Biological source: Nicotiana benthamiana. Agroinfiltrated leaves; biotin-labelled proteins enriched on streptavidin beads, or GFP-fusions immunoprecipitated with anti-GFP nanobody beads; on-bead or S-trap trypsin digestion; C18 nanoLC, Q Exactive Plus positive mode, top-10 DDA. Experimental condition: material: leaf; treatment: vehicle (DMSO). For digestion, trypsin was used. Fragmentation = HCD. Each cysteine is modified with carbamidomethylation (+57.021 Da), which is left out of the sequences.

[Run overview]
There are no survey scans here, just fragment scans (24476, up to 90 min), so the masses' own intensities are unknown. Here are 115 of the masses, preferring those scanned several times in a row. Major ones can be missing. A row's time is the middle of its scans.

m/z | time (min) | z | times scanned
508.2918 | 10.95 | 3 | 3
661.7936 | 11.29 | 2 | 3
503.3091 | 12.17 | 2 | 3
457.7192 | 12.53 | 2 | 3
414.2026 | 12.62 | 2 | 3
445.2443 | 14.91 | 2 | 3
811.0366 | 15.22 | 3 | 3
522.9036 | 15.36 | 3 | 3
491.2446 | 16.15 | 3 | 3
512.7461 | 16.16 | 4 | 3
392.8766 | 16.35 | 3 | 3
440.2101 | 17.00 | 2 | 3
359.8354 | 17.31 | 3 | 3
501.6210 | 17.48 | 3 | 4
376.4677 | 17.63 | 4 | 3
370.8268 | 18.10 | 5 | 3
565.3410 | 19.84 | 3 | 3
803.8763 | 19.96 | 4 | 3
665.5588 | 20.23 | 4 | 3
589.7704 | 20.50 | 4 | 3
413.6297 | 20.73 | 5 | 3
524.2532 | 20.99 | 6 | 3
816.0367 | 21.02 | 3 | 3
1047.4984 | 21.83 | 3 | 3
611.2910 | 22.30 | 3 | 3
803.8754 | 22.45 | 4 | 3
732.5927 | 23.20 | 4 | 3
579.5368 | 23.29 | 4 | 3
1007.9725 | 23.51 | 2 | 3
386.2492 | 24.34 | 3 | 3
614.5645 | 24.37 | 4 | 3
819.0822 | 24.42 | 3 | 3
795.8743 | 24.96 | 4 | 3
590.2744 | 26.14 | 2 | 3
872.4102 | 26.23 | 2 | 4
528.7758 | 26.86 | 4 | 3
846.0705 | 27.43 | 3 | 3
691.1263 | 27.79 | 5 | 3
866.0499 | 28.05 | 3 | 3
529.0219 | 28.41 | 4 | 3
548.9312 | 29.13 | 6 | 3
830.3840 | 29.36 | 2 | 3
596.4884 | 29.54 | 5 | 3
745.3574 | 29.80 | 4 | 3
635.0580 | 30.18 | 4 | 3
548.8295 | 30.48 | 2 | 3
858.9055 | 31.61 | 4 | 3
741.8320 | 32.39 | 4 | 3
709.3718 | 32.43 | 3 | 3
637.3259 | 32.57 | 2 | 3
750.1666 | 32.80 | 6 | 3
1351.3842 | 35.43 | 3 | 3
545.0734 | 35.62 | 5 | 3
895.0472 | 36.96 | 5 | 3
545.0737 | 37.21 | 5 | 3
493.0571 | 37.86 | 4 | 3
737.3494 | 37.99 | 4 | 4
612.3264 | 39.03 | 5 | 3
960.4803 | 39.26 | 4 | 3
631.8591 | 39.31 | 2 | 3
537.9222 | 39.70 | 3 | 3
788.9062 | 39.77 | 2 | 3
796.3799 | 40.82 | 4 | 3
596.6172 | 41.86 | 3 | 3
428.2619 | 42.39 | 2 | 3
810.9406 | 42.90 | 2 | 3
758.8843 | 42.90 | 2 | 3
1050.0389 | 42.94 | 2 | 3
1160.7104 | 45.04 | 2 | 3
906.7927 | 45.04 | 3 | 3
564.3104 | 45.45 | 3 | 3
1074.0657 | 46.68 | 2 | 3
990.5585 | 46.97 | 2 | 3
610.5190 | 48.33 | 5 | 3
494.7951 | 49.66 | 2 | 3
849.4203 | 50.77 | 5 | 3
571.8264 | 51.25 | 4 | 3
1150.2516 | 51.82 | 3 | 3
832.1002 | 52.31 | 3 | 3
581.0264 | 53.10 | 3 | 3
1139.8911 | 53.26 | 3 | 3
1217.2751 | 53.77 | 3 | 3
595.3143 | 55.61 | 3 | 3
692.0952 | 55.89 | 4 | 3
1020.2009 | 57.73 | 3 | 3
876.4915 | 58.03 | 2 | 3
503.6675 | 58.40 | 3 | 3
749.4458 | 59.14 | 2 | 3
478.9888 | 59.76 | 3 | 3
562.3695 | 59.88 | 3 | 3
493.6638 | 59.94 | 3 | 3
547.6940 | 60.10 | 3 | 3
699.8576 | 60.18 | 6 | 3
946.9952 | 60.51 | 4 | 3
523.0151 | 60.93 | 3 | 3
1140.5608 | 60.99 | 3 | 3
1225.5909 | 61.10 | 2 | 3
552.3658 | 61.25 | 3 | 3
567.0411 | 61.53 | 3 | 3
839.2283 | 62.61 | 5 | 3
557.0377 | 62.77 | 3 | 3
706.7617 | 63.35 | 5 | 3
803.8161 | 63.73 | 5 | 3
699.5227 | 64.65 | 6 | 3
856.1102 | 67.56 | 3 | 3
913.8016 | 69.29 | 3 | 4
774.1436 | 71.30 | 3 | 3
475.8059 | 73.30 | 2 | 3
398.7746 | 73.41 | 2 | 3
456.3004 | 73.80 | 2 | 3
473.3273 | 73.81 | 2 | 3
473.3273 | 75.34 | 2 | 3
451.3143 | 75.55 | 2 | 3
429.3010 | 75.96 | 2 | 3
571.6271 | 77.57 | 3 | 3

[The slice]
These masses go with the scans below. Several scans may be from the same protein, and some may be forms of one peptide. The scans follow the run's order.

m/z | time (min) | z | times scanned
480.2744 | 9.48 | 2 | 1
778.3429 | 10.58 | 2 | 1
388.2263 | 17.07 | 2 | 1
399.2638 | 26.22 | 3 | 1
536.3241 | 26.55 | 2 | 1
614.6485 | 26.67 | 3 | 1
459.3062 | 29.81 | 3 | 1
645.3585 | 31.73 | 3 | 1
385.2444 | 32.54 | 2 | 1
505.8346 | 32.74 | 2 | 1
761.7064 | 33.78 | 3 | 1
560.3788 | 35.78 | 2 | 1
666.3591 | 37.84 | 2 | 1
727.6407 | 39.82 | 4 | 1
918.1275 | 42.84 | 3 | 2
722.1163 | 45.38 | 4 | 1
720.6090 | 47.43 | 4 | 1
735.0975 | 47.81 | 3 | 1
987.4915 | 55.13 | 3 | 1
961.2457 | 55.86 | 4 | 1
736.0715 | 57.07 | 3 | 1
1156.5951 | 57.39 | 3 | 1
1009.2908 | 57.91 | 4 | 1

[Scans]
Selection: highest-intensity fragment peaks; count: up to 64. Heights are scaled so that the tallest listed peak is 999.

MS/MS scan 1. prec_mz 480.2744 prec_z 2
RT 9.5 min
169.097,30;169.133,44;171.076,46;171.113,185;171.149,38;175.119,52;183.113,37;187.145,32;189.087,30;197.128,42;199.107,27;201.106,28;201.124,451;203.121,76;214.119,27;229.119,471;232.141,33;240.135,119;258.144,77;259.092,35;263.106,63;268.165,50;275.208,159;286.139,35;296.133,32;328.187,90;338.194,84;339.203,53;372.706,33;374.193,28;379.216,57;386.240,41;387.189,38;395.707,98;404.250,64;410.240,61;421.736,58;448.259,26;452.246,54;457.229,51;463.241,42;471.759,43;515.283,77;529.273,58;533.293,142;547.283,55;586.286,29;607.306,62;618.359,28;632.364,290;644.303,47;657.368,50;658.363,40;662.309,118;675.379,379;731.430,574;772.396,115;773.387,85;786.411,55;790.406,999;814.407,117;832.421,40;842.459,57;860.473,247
Assignment: VEVEVKEK - 80%
Ion assignments: y3 at 404.250, y5 at 632.364, y6 at 731.430, y7 at 860.473, b2 at 229.119, b3 at 328.187, b4 at 457.229, y2-H2O at 258.144, y3-H2O at 386.240, y7-H2O at 842.459, y7-H2O²⁺ at 421.736, a2 at 201.124, precursor-NH3²⁺ at 471.759

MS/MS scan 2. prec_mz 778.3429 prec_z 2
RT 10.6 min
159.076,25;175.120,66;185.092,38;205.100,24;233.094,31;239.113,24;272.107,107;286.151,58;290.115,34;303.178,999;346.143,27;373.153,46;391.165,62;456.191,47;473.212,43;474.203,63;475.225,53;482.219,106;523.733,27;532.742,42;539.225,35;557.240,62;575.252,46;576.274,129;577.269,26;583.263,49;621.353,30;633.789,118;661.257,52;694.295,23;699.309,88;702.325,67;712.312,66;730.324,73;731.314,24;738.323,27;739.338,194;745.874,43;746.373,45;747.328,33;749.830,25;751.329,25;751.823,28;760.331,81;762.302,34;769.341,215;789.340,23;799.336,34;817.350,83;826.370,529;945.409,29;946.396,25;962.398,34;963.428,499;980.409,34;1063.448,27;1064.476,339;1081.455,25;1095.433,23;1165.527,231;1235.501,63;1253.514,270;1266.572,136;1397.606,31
Assignment: GTMTTTHSYTGDQR - 99%
Ion assignments: y1 at 175.120, y2 at 303.178, y4 at 475.225, y5 at 576.274, y6 at 739.338, y7 at 826.370, y8 at 963.428, y8²⁺ at 482.219, y9 at 1064.476, y9²⁺ at 532.742, y10 at 1165.527, y10²⁺ at 583.263, y11 at 1266.572, y11²⁺ at 633.789, y12 at 1397.606, y12²⁺ at 699.309, y13²⁺ at 749.830, b2 at 159.076, b3 at 290.115, b4 at 391.165, b7 at 730.324, b8 at 817.350, b9 at 980.409, b10 at 1081.455, b12 at 1253.514, y2-NH3 at 286.151, y8-H2O at 945.409, y8-NH3 at 946.396, y8-H2O²⁺ at 473.212, y9-H2O²⁺ at 523.733, b3-H2O at 272.107, b4-H2O at 373.153, b5-H2O at 474.203, b6-H2O at 575.252, b7-H2O at 712.312, b8-H2O at 799.336, b9-H2O at 962.398, b10-H2O at 1063.448, b12-H2O at 1235.501, a7 at 702.325, precursor-H2O²⁺ at 769.341, int TM-CO at 205.100, int TM at 233.094, int TH at 239.113

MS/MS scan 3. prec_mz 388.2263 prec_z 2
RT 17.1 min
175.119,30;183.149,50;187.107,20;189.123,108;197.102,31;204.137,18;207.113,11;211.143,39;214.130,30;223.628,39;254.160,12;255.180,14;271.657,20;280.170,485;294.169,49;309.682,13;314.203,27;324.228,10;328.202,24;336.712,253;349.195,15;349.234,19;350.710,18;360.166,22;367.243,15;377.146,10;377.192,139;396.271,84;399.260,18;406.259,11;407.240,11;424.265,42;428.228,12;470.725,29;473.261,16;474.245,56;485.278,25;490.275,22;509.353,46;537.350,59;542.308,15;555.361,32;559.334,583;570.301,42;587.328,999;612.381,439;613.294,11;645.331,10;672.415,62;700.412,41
Assignment: not identified

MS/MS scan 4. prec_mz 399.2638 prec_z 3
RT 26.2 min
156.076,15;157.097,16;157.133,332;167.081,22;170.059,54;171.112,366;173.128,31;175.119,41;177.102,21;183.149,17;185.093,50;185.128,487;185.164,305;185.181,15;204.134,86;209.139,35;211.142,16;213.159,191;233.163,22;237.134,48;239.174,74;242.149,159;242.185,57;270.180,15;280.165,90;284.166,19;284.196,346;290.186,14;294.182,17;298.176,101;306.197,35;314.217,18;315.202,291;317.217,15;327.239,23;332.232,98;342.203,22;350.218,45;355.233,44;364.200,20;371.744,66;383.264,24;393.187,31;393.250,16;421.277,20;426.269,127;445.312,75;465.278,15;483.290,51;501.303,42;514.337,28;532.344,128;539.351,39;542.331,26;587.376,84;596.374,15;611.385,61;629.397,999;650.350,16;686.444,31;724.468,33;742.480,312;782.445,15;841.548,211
Assignment: AVALVLPSLKGK - 99%
Ion assignments: y2 at 204.134, y3 at 332.232, y4 at 445.312, y5 at 532.344, y6 at 629.397, y6²⁺ at 315.202, y7 at 742.480, y7²⁺ at 371.744, y8 at 841.548, y8²⁺ at 421.277, b2 at 171.112, b3 at 242.149, b4 at 355.233, y3-H2O at 314.217, y5-H2O at 514.337, y6-H2O at 611.385, y6-H2O²⁺ at 306.197, y7-H2O at 724.468, a4 at 327.239, int PS-CO at 157.097, int AL-CO at 157.133, int PS-H2O at 167.081, int LP-CO at 183.149, int PS at 185.093, int AL at 185.128, int LV-CO at 185.164, int LP at 211.142, int LV at 213.159, int LK at 242.185, int LPS-H2O at 280.165, int VAL at 284.196, int LPS at 298.176, int VALV at 383.264, int PSLK at 426.269, int PSLKG at 483.290

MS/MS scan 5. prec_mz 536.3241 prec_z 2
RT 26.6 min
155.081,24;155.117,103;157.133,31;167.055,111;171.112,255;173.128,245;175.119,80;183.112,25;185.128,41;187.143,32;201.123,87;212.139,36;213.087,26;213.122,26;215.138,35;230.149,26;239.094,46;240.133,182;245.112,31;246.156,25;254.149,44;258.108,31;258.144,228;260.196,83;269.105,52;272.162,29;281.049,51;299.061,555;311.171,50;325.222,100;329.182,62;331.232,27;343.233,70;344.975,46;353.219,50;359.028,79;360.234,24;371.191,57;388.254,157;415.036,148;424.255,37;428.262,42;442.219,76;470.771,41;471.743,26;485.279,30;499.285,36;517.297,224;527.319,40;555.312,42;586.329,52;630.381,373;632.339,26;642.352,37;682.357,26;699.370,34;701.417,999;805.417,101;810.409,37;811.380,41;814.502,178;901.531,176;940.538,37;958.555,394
Assignment: LGSIAIEGALK - 99%
Ion assignments: y2 at 260.196, y3 at 331.232, y4 at 388.254, y5 at 517.297, y6 at 630.381, y7 at 701.417, y8 at 814.502, y9 at 901.531, y10 at 958.555, b2 at 171.112, b3 at 258.144, y5-H2O at 499.285, y10-H2O at 940.538, y10-H2O²⁺ at 470.771, b3-H2O at 240.133, b4-H2O at 353.219, b5-H2O at 424.255, a3 at 230.149, precursor-H2O²⁺ at 527.319, int IA-CO at 157.133, int SI-CO at 173.128, int SI-H2O at 183.112, int IA at 185.128, int SI at 201.123, int SIA-H2O at 254.149, int EGA at 258.108, int SIA at 272.162, int GSIA at 329.182, int AIEG at 371.191

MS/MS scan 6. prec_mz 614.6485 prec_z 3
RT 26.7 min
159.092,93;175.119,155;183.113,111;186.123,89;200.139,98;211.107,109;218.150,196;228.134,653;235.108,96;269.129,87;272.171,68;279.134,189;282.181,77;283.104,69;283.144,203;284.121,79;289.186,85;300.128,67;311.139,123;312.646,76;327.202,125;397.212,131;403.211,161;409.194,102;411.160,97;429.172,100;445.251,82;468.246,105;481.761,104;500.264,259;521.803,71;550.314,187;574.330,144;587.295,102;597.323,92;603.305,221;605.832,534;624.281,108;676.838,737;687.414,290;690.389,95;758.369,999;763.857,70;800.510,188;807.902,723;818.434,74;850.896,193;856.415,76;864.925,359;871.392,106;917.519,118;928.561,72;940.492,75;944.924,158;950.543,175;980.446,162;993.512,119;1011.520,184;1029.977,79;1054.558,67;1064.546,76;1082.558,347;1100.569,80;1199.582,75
Assignment: INVYFNEASGGRYVPR - 99%
Ion assignments: y1 at 175.119, y2 at 272.171, y3²⁺ at 186.123, y9²⁺ at 481.761, y11²⁺ at 603.305, y12²⁺ at 676.838, y13²⁺ at 758.369, y14²⁺ at 807.902, y15²⁺ at 864.925, b2 at 228.134, b3 at 327.202, y15-NH3²⁺ at 856.415, b2-NH3 at 211.107, a2 at 200.139, int YF-CO at 283.144, int YF at 311.139

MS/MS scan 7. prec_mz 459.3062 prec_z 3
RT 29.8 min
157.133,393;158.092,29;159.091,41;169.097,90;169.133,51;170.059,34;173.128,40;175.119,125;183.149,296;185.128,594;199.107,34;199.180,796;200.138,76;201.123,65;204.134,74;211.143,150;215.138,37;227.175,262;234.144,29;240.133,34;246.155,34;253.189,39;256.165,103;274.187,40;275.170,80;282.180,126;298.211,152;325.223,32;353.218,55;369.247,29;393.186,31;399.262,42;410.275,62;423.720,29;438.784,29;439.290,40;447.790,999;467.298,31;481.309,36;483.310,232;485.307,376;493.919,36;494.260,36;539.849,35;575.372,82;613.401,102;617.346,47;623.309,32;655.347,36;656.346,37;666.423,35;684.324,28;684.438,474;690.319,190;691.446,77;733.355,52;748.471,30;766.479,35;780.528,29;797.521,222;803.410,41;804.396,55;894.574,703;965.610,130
Assignment: LLALAPIAKPLAGK - 98%
Ion assignments: y2 at 204.134, y3 at 275.170, y5 at 485.307, y6 at 613.401, y7 at 684.438, y8 at 797.521, y8²⁺ at 399.262, y9 at 894.574, y9²⁺ at 447.790, y10 at 965.610, y10²⁺ at 483.310, y11²⁺ at 539.849, y12²⁺ at 575.372, b2 at 227.175, b3 at 298.211, a2 at 199.180, int LA-CO at 157.133, int AP at 169.097, int PI-CO at 183.149, int LA at 185.128, int AK at 200.138, int PI at 211.143, int ALA at 256.165, int LAP at 282.180, int ALAP at 353.218, int LALA at 369.247, int PIAK at 410.275

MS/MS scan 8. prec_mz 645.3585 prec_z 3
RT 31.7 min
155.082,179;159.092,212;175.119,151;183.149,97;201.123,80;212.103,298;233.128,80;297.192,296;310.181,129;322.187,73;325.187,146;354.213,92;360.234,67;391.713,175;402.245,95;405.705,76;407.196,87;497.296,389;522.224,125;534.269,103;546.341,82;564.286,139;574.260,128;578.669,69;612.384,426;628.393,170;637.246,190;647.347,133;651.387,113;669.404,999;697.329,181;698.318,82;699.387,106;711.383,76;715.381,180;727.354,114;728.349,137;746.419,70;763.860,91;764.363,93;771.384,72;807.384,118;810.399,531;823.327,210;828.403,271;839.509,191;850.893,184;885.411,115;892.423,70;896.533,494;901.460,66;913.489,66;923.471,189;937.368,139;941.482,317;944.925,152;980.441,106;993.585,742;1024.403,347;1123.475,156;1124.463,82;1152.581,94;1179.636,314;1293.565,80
Assignment: ALHNQYTLPGGIGPIQVR - 99%
Ion assignments: y1 at 175.119, y3 at 402.245, y5 at 612.384, y6 at 669.404, y8 at 839.509, y9 at 896.533, y10 at 993.585, y10²⁺ at 497.296, b3 at 322.187, b5 at 564.286, b6 at 727.354, b7 at 828.403, b8 at 941.482, b11 at 1152.581, b8-H2O at 923.471, a8 at 913.489, int PG at 155.082, int PGG at 212.103, int LPGG at 325.187
Probably mixed in: YPIEHGIVSNWDDMEK (3+, m/z 644.97): y3 at 407.196, y4 at 522.224, y5 at 637.246, b6 at 697.329, y6 at 823.327, y7 at 937.368, y8 at 1024.403, y9 at 1123.475

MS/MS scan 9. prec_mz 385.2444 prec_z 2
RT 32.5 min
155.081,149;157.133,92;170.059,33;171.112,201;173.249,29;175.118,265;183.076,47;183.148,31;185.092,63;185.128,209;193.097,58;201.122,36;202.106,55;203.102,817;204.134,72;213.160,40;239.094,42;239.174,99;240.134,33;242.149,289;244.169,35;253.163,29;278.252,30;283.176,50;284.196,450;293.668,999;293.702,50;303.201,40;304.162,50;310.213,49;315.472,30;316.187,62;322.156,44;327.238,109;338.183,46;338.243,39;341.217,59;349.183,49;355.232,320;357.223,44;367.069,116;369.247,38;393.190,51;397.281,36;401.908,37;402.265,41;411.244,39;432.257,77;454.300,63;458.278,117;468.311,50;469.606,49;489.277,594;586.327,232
Against scan 4, this peptide measures about 426.30 Da lighter. Shared peaks include that scan's b2, b3 and b4. Moved by the same mass: scan 4's y6 to 203.102 (y2 here), y7 to 316.187 (y3 here).
Assignment: AVALVLPS - 95%
Ion assignments: y2 at 203.102, y3 at 316.187, b2 at 171.112, b3 at 242.149, b4 at 355.232, b5 at 454.300, y2-H2O at 185.092, a4 at 327.238, int VAL at 284.196, int VLP at 310.213, int ALVL at 397.281

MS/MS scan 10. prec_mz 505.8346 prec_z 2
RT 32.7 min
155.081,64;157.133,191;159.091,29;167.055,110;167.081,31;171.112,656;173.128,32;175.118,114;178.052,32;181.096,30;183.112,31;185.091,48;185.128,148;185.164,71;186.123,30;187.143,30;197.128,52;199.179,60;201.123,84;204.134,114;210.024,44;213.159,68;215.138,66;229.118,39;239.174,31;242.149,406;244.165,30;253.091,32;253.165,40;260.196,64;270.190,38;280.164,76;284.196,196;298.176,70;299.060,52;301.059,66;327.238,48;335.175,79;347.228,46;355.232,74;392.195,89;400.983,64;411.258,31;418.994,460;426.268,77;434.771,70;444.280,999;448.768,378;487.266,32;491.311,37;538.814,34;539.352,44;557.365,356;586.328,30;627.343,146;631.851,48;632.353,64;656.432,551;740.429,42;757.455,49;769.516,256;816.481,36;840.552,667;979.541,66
Against scan 4, the neutral mass is about 185.11 Da lighter. Shared peaks include scan 4's b2, b3 and b4. Shifted by that mass: scan 4's y4 to 260.196 (y2 here), y5 to 347.228 (y3 here), y6 to 444.280 (y4 here), y7 to 557.365 (y5 here), y8 to 656.432 (y6 here).
Assignment: AVALVLPSLK - 99%
Ion assignments: y2 at 260.196, y3 at 347.228, y4 at 444.280, y5 at 557.365, y6 at 656.432, y7 at 769.516, y8 at 840.552, b2 at 171.112, b3 at 242.149, b4 at 355.232, y4-H2O at 426.268, y5-H2O at 539.352, a4 at 327.238, int AL-CO at 157.133, int PS-H2O at 167.081, int SL-CO at 173.128, int SL-H2O at 183.112, int PS at 185.091, int AL at 185.128, int LV-CO at 185.164, int SL at 201.123, int LV at 213.159, int LPS-H2O at 280.164, int VAL at 284.196, int LPS at 298.176, int LPSL at 411.258

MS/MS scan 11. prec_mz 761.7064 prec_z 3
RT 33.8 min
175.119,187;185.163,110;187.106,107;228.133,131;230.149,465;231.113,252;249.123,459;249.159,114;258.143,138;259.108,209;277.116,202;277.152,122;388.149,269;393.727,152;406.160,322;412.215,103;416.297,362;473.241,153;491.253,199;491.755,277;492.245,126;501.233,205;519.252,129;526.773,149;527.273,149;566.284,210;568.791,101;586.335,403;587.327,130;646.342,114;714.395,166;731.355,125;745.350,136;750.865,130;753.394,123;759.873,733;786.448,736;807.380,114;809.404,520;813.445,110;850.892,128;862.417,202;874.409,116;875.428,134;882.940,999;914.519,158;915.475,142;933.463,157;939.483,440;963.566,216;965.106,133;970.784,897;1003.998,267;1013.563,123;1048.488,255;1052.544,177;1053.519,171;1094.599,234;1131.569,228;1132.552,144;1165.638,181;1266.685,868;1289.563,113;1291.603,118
Assignment: EFEIFVGGLDKDATDDDLRK - 99%
Ion assignments: y3 at 416.297, y5 at 646.342, y7 at 862.417, y8 at 933.463, y9 at 1048.488, y11 at 1291.603, y13²⁺ at 731.355, y14²⁺ at 759.873, y15²⁺ at 809.404, y16²⁺ at 882.940, y17²⁺ at 939.483, y18²⁺ at 1003.998, b2 at 277.116, b3 at 406.160, y14-H2O²⁺ at 750.865, b2-H2O at 259.108, b3-H2O at 388.149, b4-H2O at 501.233, a2 at 249.123, int GGL at 228.133

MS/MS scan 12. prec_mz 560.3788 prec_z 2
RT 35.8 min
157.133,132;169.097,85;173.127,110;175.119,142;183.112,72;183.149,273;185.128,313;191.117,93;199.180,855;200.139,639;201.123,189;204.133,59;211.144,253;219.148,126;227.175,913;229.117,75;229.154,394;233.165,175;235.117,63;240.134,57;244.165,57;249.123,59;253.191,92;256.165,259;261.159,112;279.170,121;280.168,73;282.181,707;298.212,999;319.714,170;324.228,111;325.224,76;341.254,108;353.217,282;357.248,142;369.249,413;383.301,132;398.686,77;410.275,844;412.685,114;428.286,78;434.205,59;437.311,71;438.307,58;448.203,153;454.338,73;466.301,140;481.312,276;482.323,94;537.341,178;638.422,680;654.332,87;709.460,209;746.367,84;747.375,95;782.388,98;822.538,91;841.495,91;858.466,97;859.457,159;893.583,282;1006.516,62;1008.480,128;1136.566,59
Against scan 7, this peptide measures about 256.15 Da lighter. Recurring here: that scan's b2 and b3. Shifted by that mass, divided by the ion's charge: scan 7's y5 to 229.154 (y2 here), y6 to 357.248 (y3 here), y7 to 428.286 (y4 here), y9 to 638.422 (y6 here), y9²⁺ to 319.714 (y6²⁺ here).
Assignment: LLALAPIAKPL - 65%; or LLAIAPIAKPL - 30%
Mass alone cannot separate the I and L versions.
Ion assignments for the first candidate: y2 at 229.154, y3 at 357.248, y4 at 428.286, y6 at 638.422, y6²⁺ at 319.714, y7 at 709.460, y8 at 822.538, y9 at 893.583, b2 at 227.175, b3 at 298.212, y2-H2O at 211.144, y4-H2O at 410.275, a2 at 199.180, int ALA at 256.165, int LAP at 282.181, int ALAP at 353.217, int LALA at 369.249

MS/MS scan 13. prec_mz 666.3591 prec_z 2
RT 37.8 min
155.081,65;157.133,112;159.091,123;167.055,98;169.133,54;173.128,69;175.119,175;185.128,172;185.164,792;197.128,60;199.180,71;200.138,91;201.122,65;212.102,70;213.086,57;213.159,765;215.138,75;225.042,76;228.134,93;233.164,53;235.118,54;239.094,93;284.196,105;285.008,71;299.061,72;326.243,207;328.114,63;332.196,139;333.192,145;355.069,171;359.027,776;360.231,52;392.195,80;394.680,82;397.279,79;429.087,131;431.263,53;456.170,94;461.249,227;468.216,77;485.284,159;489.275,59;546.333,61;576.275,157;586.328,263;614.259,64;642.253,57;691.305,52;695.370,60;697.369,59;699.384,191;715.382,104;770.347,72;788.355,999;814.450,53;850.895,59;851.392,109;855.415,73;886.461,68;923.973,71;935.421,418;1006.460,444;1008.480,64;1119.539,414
Assignment: IVIAFPDDGAWK - 90%
Ion assignments: y2 at 333.192, y4 at 461.249, y5 at 576.275, y6 at 691.305, y7 at 788.355, y7²⁺ at 394.680, y8 at 935.421, y8²⁺ at 468.216, y9 at 1006.460, y10 at 1119.539, b2 at 213.159, b3 at 326.243, b4 at 397.279, y7-H2O at 770.347, a2 at 185.164, int IA-CO at 157.133, int IA at 185.128, int PD at 213.086, int VIA at 284.196, int PDD at 328.114, int IAF at 332.196, int VIAF at 431.263, int PDDGA at 456.170, int PDDGAW at 642.253, imm(W) at 159.091

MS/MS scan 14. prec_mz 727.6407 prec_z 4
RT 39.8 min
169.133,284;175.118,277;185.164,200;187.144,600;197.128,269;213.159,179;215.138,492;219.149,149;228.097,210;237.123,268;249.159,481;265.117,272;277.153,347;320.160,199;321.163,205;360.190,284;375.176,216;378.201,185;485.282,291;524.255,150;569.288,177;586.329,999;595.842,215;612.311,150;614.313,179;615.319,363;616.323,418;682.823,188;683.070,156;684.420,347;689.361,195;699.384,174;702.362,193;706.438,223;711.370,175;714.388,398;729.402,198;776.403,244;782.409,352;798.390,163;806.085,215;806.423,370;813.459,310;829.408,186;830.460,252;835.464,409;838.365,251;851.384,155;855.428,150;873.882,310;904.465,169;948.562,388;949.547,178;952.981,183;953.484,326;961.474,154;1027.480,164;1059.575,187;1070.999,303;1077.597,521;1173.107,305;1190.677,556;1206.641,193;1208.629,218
Assignment: ITYIAPAGHYSLNDTVLELEFQGVKK at M+1 - 90%
Ion assignments: y7 at 835.464, y8 at 948.562, y9 at 1077.597, y10 at 1190.677, y10²⁺ at 595.842, y21²⁺ at 1173.107, y21³⁺ at 782.409, y22²⁺ at 1208.629, y22³⁺ at 806.085, b2 at 215.138, b3 at 378.201, y9-H2O at 1059.575, b2-H2O at 197.128, b3-H2O at 360.190, a2 at 187.144, y22³⁺ M+1 at 806.423

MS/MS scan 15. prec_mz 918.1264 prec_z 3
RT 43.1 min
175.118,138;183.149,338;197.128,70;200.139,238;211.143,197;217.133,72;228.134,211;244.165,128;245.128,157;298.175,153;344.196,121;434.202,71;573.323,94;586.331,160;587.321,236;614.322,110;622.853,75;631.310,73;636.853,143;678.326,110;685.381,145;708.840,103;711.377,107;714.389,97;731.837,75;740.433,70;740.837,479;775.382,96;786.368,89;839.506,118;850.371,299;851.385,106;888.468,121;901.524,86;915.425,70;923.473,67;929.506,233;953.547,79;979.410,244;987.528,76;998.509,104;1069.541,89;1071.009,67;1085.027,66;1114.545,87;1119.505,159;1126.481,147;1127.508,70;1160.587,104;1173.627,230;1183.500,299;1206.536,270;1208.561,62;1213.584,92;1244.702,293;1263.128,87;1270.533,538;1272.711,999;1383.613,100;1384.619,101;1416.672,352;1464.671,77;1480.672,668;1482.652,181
Assignment: NIVEQAAVRDVQEACAFETYTLPK - 70%
Ion assignments: y2 at 244.165, y8 at 998.509, y9 at 1069.541, y19²⁺ at 1085.027, y21²⁺ at 1213.584, y22²⁺ at 1263.128, b2 at 228.134, a2 at 200.139

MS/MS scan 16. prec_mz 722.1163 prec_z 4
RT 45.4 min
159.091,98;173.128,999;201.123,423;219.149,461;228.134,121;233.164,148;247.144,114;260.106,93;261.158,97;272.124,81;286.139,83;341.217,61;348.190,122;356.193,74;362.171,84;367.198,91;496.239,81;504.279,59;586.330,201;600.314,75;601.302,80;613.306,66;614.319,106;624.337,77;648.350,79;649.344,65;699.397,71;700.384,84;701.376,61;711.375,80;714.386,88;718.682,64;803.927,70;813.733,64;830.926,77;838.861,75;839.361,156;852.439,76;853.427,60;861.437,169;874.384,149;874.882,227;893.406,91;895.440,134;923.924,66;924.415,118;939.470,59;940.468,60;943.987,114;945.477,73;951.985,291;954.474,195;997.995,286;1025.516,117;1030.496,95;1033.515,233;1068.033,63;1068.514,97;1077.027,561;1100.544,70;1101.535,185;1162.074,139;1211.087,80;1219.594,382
Assignment: TVFVDGLSASWDEDRVQELLKEYGK at M+1 - 99%
Ion assignments: y3 at 367.198, y4 at 496.239, y5 at 624.337, y13²⁺ at 803.927, y14²⁺ at 861.437, y15²⁺ at 954.474, y16²⁺ at 997.995, y17²⁺ at 1033.515, y18²⁺ at 1077.027, y20²⁺ at 1162.074, y21²⁺ at 1219.594, y23³⁺ at 895.440, b2 at 201.123, b3 at 348.190, y14-H2O²⁺ at 852.439, y15-H2O²⁺ at 945.477, y18-H2O²⁺ at 1068.033, y18-NH3²⁺ at 1068.514, y21-NH3²⁺ at 1211.087, b6-H2O at 601.302, b7-H2O at 714.386, a2 at 173.128, int VF-CO at 219.149, int VQ at 228.134, int VF at 247.144, int VDG at 272.124, int DGL at 286.139, int FVD at 362.171, imm(W) at 159.091

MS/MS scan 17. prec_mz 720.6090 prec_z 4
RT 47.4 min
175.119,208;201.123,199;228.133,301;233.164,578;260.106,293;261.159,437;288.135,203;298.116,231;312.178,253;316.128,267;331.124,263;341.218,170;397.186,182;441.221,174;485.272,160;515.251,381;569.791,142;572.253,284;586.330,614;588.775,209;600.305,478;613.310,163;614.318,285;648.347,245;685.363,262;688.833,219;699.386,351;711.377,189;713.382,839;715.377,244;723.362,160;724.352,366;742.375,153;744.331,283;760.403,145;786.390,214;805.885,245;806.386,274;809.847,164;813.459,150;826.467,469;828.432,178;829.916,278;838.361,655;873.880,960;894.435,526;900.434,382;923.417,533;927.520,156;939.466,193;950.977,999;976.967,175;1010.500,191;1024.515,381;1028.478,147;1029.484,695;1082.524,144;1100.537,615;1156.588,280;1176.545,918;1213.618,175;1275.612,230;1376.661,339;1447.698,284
Assignment: KIGEGDLLTGGDLYATVFENTLMEHR - 99%
Ion assignments: y1 at 175.119, y2 at 312.178, y3 at 441.221, y4 at 572.253, y6 at 786.390, y7 at 900.434, y8 at 1029.484, y8²⁺ at 515.251, y9 at 1176.545, y9²⁺ at 588.775, y10 at 1275.612, y11 at 1376.661, y11²⁺ at 688.833, y12 at 1447.698, y12²⁺ at 724.352, y13²⁺ at 805.885, y17²⁺ at 976.967, b5 at 485.272, b6 at 600.305, b7 at 713.382, b8 at 826.467, b9 at 927.520, b12 at 1156.588, b12-H2O²⁺ at 569.791, int TV at 201.123, int TGGD at 331.124, y13²⁺ M+1 at 806.386

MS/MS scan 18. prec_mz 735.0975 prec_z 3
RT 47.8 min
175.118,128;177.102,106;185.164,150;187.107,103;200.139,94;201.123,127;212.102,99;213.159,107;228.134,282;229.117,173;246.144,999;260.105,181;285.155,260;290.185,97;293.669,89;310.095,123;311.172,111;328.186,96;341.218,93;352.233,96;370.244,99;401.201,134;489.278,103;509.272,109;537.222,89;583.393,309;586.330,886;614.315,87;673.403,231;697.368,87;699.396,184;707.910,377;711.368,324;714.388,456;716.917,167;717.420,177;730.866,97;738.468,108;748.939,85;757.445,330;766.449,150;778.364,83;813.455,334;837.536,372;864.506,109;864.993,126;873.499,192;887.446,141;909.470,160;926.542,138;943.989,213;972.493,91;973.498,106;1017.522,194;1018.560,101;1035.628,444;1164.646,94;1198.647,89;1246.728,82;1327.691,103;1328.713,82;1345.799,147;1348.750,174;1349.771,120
Assignment: LNGIALRVPTPNVSVVDLVVQ - 99%
Ion assignments: y2 at 246.144, b2 at 228.134, b3 at 285.155, b7 at 738.468, b8 at 837.536, b10 at 1035.628, b12 at 1246.728, b13 at 1345.799, b13²⁺ at 673.403, b14²⁺ at 716.917, b15²⁺ at 766.449, b17²⁺ at 873.499, y2-NH3 at 229.117, y3-NH3 at 328.186, y13-H2O at 1348.750, b14-H2O²⁺ at 707.910, b15-H2O²⁺ at 757.445, b17-H2O²⁺ at 864.506, b17-NH3²⁺ at 864.993, a2 at 200.139, int LV-CO at 185.164, int VS at 187.107, int PN at 212.102, int LV at 213.159, int PNV at 311.172, int SVVD at 401.201, int PTPNV at 509.272, b14²⁺ M+1 at 717.420

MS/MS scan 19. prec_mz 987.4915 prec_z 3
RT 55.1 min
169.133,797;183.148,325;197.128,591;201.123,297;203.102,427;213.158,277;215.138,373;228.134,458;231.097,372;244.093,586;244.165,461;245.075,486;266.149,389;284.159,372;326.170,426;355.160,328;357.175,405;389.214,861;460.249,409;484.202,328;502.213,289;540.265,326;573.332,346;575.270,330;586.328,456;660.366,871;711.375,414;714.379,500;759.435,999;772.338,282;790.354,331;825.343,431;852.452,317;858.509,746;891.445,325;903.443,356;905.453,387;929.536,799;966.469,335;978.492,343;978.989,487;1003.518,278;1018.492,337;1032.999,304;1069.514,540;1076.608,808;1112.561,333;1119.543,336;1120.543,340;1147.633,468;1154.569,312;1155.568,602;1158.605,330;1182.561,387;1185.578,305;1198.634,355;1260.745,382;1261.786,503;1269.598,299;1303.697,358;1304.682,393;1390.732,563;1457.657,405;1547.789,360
Assignment: SASLEASQIDYYEINEAFAVVSLANQK - 90%
Ion assignments: y3 at 389.214, y4 at 460.249, y5 at 573.332, y6 at 660.366, y7 at 759.435, y8 at 858.509, y9 at 929.536, y10 at 1076.608, y11 at 1147.633, y13 at 1390.732, b13 at 1457.657, int QID at 357.175

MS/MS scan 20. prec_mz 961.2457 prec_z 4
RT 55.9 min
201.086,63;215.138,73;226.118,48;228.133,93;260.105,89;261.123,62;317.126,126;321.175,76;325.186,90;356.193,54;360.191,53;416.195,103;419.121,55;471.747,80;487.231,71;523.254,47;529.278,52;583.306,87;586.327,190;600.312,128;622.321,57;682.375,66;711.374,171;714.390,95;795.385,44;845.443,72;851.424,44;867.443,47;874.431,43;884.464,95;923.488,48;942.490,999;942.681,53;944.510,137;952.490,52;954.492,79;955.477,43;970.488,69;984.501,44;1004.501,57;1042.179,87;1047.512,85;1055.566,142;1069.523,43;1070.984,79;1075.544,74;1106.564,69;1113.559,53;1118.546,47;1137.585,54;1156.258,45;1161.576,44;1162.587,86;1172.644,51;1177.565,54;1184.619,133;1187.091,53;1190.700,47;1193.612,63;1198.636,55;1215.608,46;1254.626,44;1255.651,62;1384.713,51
Assignment: GVCVIAGNISPIDVITHVPILCEEAEIPYVYVSSK - 90%
Ion assignments: y3 at 321.175, y5 at 583.306, y6 at 682.375, y7 at 845.443, y8 at 942.490, y8²⁺ at 471.747, y9 at 1055.566, y10 at 1184.619, y11 at 1255.651, b3 at 317.126, b4 at 416.195, b5 at 529.278, b6 at 600.312, b9 at 884.464, b18²⁺ at 923.488, y21-NH3²⁺ at 1215.608, b9-NH3 at 867.443, int EA at 201.086, int IT at 215.138, int NI at 228.133, int VC at 260.105, int PY at 261.123, int IAGN at 356.193, int PYV at 360.191, int CEE at 419.121, int PYVY at 523.254, int PYVYV at 622.321

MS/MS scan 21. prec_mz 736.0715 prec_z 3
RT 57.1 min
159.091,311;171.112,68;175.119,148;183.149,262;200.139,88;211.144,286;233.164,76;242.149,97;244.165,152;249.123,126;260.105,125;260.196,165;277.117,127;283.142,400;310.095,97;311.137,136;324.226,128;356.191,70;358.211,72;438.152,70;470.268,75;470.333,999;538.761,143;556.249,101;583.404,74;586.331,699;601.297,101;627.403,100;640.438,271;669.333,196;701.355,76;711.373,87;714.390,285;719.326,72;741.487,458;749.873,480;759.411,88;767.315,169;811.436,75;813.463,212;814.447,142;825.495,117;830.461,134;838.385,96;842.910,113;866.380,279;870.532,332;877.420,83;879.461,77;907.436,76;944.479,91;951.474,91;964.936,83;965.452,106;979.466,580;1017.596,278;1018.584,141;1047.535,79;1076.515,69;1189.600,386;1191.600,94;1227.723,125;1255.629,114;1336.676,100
Assignment: FYFGDHVLPLFETGIPLLK - 99%
Ion assignments: y2 at 260.196, y4 at 470.333, y6 at 640.438, y7 at 741.487, y8 at 870.532, y9 at 1017.596, y11 at 1227.723, b2 at 311.137, b6 at 767.315, b7 at 866.380, b8 at 979.466, b9 at 1076.515, b9²⁺ at 538.761, b10 at 1189.600, b11 at 1336.676, a2 at 283.142, a7 at 838.385, a8 at 951.474, int GI at 171.112, int LP-CO at 183.149, int LP at 211.144, int FE-CO at 249.123, int FE at 277.117, int LPL at 324.226, int PLF at 358.211

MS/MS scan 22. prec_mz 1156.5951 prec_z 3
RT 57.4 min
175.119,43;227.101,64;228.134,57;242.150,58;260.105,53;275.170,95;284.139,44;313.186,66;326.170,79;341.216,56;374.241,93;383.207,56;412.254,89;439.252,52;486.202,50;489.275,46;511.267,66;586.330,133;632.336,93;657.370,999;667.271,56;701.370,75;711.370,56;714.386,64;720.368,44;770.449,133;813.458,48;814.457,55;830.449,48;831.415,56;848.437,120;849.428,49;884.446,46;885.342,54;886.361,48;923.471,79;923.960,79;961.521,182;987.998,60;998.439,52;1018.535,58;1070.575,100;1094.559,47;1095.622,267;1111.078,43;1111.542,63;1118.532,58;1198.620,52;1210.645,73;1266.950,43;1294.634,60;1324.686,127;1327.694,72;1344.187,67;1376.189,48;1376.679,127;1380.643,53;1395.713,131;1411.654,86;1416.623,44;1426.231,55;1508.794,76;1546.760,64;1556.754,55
Assignment: QLAVMSAFIGPDQDATEALLANDPEVLPWVQK at M+1 - 95%
Ion assignments: y2 at 275.170, y3 at 374.241, y5 at 657.370, y6 at 770.449, y9 at 1095.622, y10 at 1210.645, y11 at 1324.686, y12 at 1395.713, y13 at 1508.794, b2 at 242.150, b3 at 313.186, b4 at 412.254, b7 at 701.370, b8 at 848.437, b9 at 961.521, b10 at 1018.535, b8-NH3 at 831.415, int PE at 227.101, int VQ at 228.134, int PW at 284.139, int PEV at 326.170, int PWV at 383.207, int PEVL at 439.252, int PWVQ at 511.267

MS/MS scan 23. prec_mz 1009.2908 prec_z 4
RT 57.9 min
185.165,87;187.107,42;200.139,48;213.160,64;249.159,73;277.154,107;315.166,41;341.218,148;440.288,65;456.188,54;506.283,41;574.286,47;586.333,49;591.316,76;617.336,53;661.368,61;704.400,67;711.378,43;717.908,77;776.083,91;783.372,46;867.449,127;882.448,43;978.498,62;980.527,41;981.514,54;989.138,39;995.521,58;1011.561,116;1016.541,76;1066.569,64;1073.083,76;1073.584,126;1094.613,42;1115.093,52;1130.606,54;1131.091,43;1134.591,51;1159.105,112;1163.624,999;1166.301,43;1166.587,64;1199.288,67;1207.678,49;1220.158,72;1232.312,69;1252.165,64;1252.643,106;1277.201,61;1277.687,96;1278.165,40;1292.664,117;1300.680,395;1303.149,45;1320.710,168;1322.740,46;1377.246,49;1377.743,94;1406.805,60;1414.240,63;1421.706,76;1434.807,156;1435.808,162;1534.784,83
Assignment: VIQVVSDRNPVNLPWGDLGIDLVIEGTGVFVDREGAGK - 99%
Ion assignments: y6 at 617.336, y9 at 978.498, y11 at 1134.591, y13 at 1292.664, y14 at 1421.706, y15 at 1534.784, y20²⁺ at 1016.541, y21²⁺ at 1073.083, y22²⁺ at 1130.606, y23²⁺ at 1159.105, y24²⁺ at 1252.165, y25²⁺ at 1300.680, y25³⁺ at 867.449, y27²⁺ at 1414.240, b2 at 213.160, b3 at 341.218, b4 at 440.288, b9 at 1011.561, b9²⁺ at 506.283, b11 at 1207.678, b12²⁺ at 661.368, b13 at 1434.807, b13²⁺ at 717.908, b36³⁺ at 1277.687, y2-NH3 at 187.107, y4-NH3 at 315.166, a2 at 185.165, a13 at 1406.805, int PWGD at 456.188, y21²⁺ M+1 at 1073.584, b13 M+1 at 1435.808

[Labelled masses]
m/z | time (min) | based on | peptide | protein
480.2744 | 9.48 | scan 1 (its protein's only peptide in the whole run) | VEVEVKEK (uncertain) | Peroxisomal and mitochondrial division factor 2 (A0A1S3ZLR7), if the peptide is right (rests on one peptide)
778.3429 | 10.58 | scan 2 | GTMTTTHSYTGDQR | Glyceraldehyde-3-phosphate dehydrogenase (A0A1U7YMI0) (or a close relative)
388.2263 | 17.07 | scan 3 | unknown | -
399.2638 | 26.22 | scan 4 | AVALVLPSLKGK | Glyceraldehyde-3-phosphate dehydrogenase (A0A1U7YMI0)
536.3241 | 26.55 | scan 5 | LGSIAIEGALK | Acetyl-CoA acetyltransferase, cytosolic 1-like (A0A1U7UU15)
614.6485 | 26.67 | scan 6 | INVYFNEASGGRYVPR | Tubulin beta chain (A0A1U7UXV3)
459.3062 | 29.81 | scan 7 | LLALAPIAKPLAGK | H/ACA ribonucleoprotein complex subunit 2 (A0A1U7Y3F1)
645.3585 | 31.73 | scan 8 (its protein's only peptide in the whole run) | ALHNQYTLPGGIGPIQVR | Flowering time control protein FCA (A0A1U7XL80) (rests on one peptide)
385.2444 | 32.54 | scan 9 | AVALVLPS | Glyceraldehyde-3-phosphate dehydrogenase (A0A1U7YMI0)
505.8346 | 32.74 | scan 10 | AVALVLPSLK | Glyceraldehyde-3-phosphate dehydrogenase (A0A1U7YMI0)
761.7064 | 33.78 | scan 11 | EFEIFVGGLDKDATDDDLRK | Heterogeneous nuclear ribonucleoprotein R-like isoform X1 (A0A1U7X9H0)
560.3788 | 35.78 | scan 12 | LLALAPIAKPL (I or L uncertain) | H/ACA ribonucleoprotein complex subunit 2 (A0A1U7Y3F1)
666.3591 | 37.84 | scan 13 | IVIAFPDDGAWK | ribose-phosphate diphosphokinase (A0A1U7WM22)
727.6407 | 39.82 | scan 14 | ITYIAPAGHYSLNDTVLELEFQGVKK at M+1 | V-type proton ATPase catalytic subunit A (A0A1U7W155)
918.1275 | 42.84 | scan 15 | NIVEQAAVRDVQEACAFETYTLPK (uncertain) | 40S ribosomal protein S26 (A0A1U7W6Q8), if the peptide is right
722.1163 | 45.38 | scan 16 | TVFVDGLSASWDEDRVQELLKEYGK at M+1 | Heterogeneous nuclear ribonucleoprotein R-like isoform X1 (A0A1U7X9H0)
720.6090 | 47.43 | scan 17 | KIGEGDLLTGGDLYATVFENTLMEHR | V-type proton ATPase catalytic subunit A (A0A1U7W155)
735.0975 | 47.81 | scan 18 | LNGIALRVPTPNVSVVDLVVQ | Glyceraldehyde-3-phosphate dehydrogenase (A0A1U7YMI0)
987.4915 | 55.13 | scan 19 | SASLEASQIDYYEINEAFAVVSLANQK | -
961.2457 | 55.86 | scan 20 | GVCVIAGNISPIDVITHVPILCEEAEIPYVYVSSK | H/ACA ribonucleoprotein complex subunit 2 (A0A1U7Y3F1)
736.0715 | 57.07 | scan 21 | FYFGDHVLPLFETGIPLLK | ribose-phosphate diphosphokinase (A0A1U7WM22)
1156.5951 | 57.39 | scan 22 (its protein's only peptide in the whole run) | QLAVMSAFIGPDQDATEALLANDPEVLPWVQK at M+1 | Thylakoid lumenal 29 kDa protein, chloroplastic isoform X1 (A0AC58SBU1) (rests on one peptide)
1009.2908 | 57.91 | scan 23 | VIQVVSDRNPVNLPWGDLGIDLVIEGTGVFVDREGAGK | Glyceraldehyde-3-phosphate dehydrogenase (A0A1U7YMI0)

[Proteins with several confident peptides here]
- Scans 2, 4, 9, 10, 18 and 23: 6 peptides of Glyceraldehyde-3-phosphate dehydrogenase (LOC104246338, A0A1U7YMI0, Nicotiana sylvestris). These scans cover residues 138-175, 239-252 and 281-313 of its 401 residues. 1 of the peptides could also come from a close relative.
- Scans 7, 12 and 20: 3 peptides of H/ACA ribonucleoprotein complex subunit 2 (LOC104244852, A0A1U7Y3F1, Nicotiana sylvestris). These scans cover residues 18-31 and 67-101 of its 155 residues.
- Scans 11 and 16: 2 peptides of Heterogeneous nuclear ribonucleoprotein R-like isoform X1 (LOC104231744, A0A1U7X9H0, Nicotiana sylvestris). These scans cover residues 207-226 and 386-410 of its 788 residues.
- Scans 13 and 21: 2 peptides of ribose-phosphate diphosphokinase (LOC104227721, A0A1U7WM22, Nicotiana sylvestris). These scans cover residues 149-167 and 179-190 of its 320 residues.
- Scans 14 and 17: 2 peptides of V-type proton ATPase catalytic subunit A (LOC104219046, A0A1U7W155, Nicotiana sylvestris). These scans cover residues 142-167 and 178-203 of its 623 residues.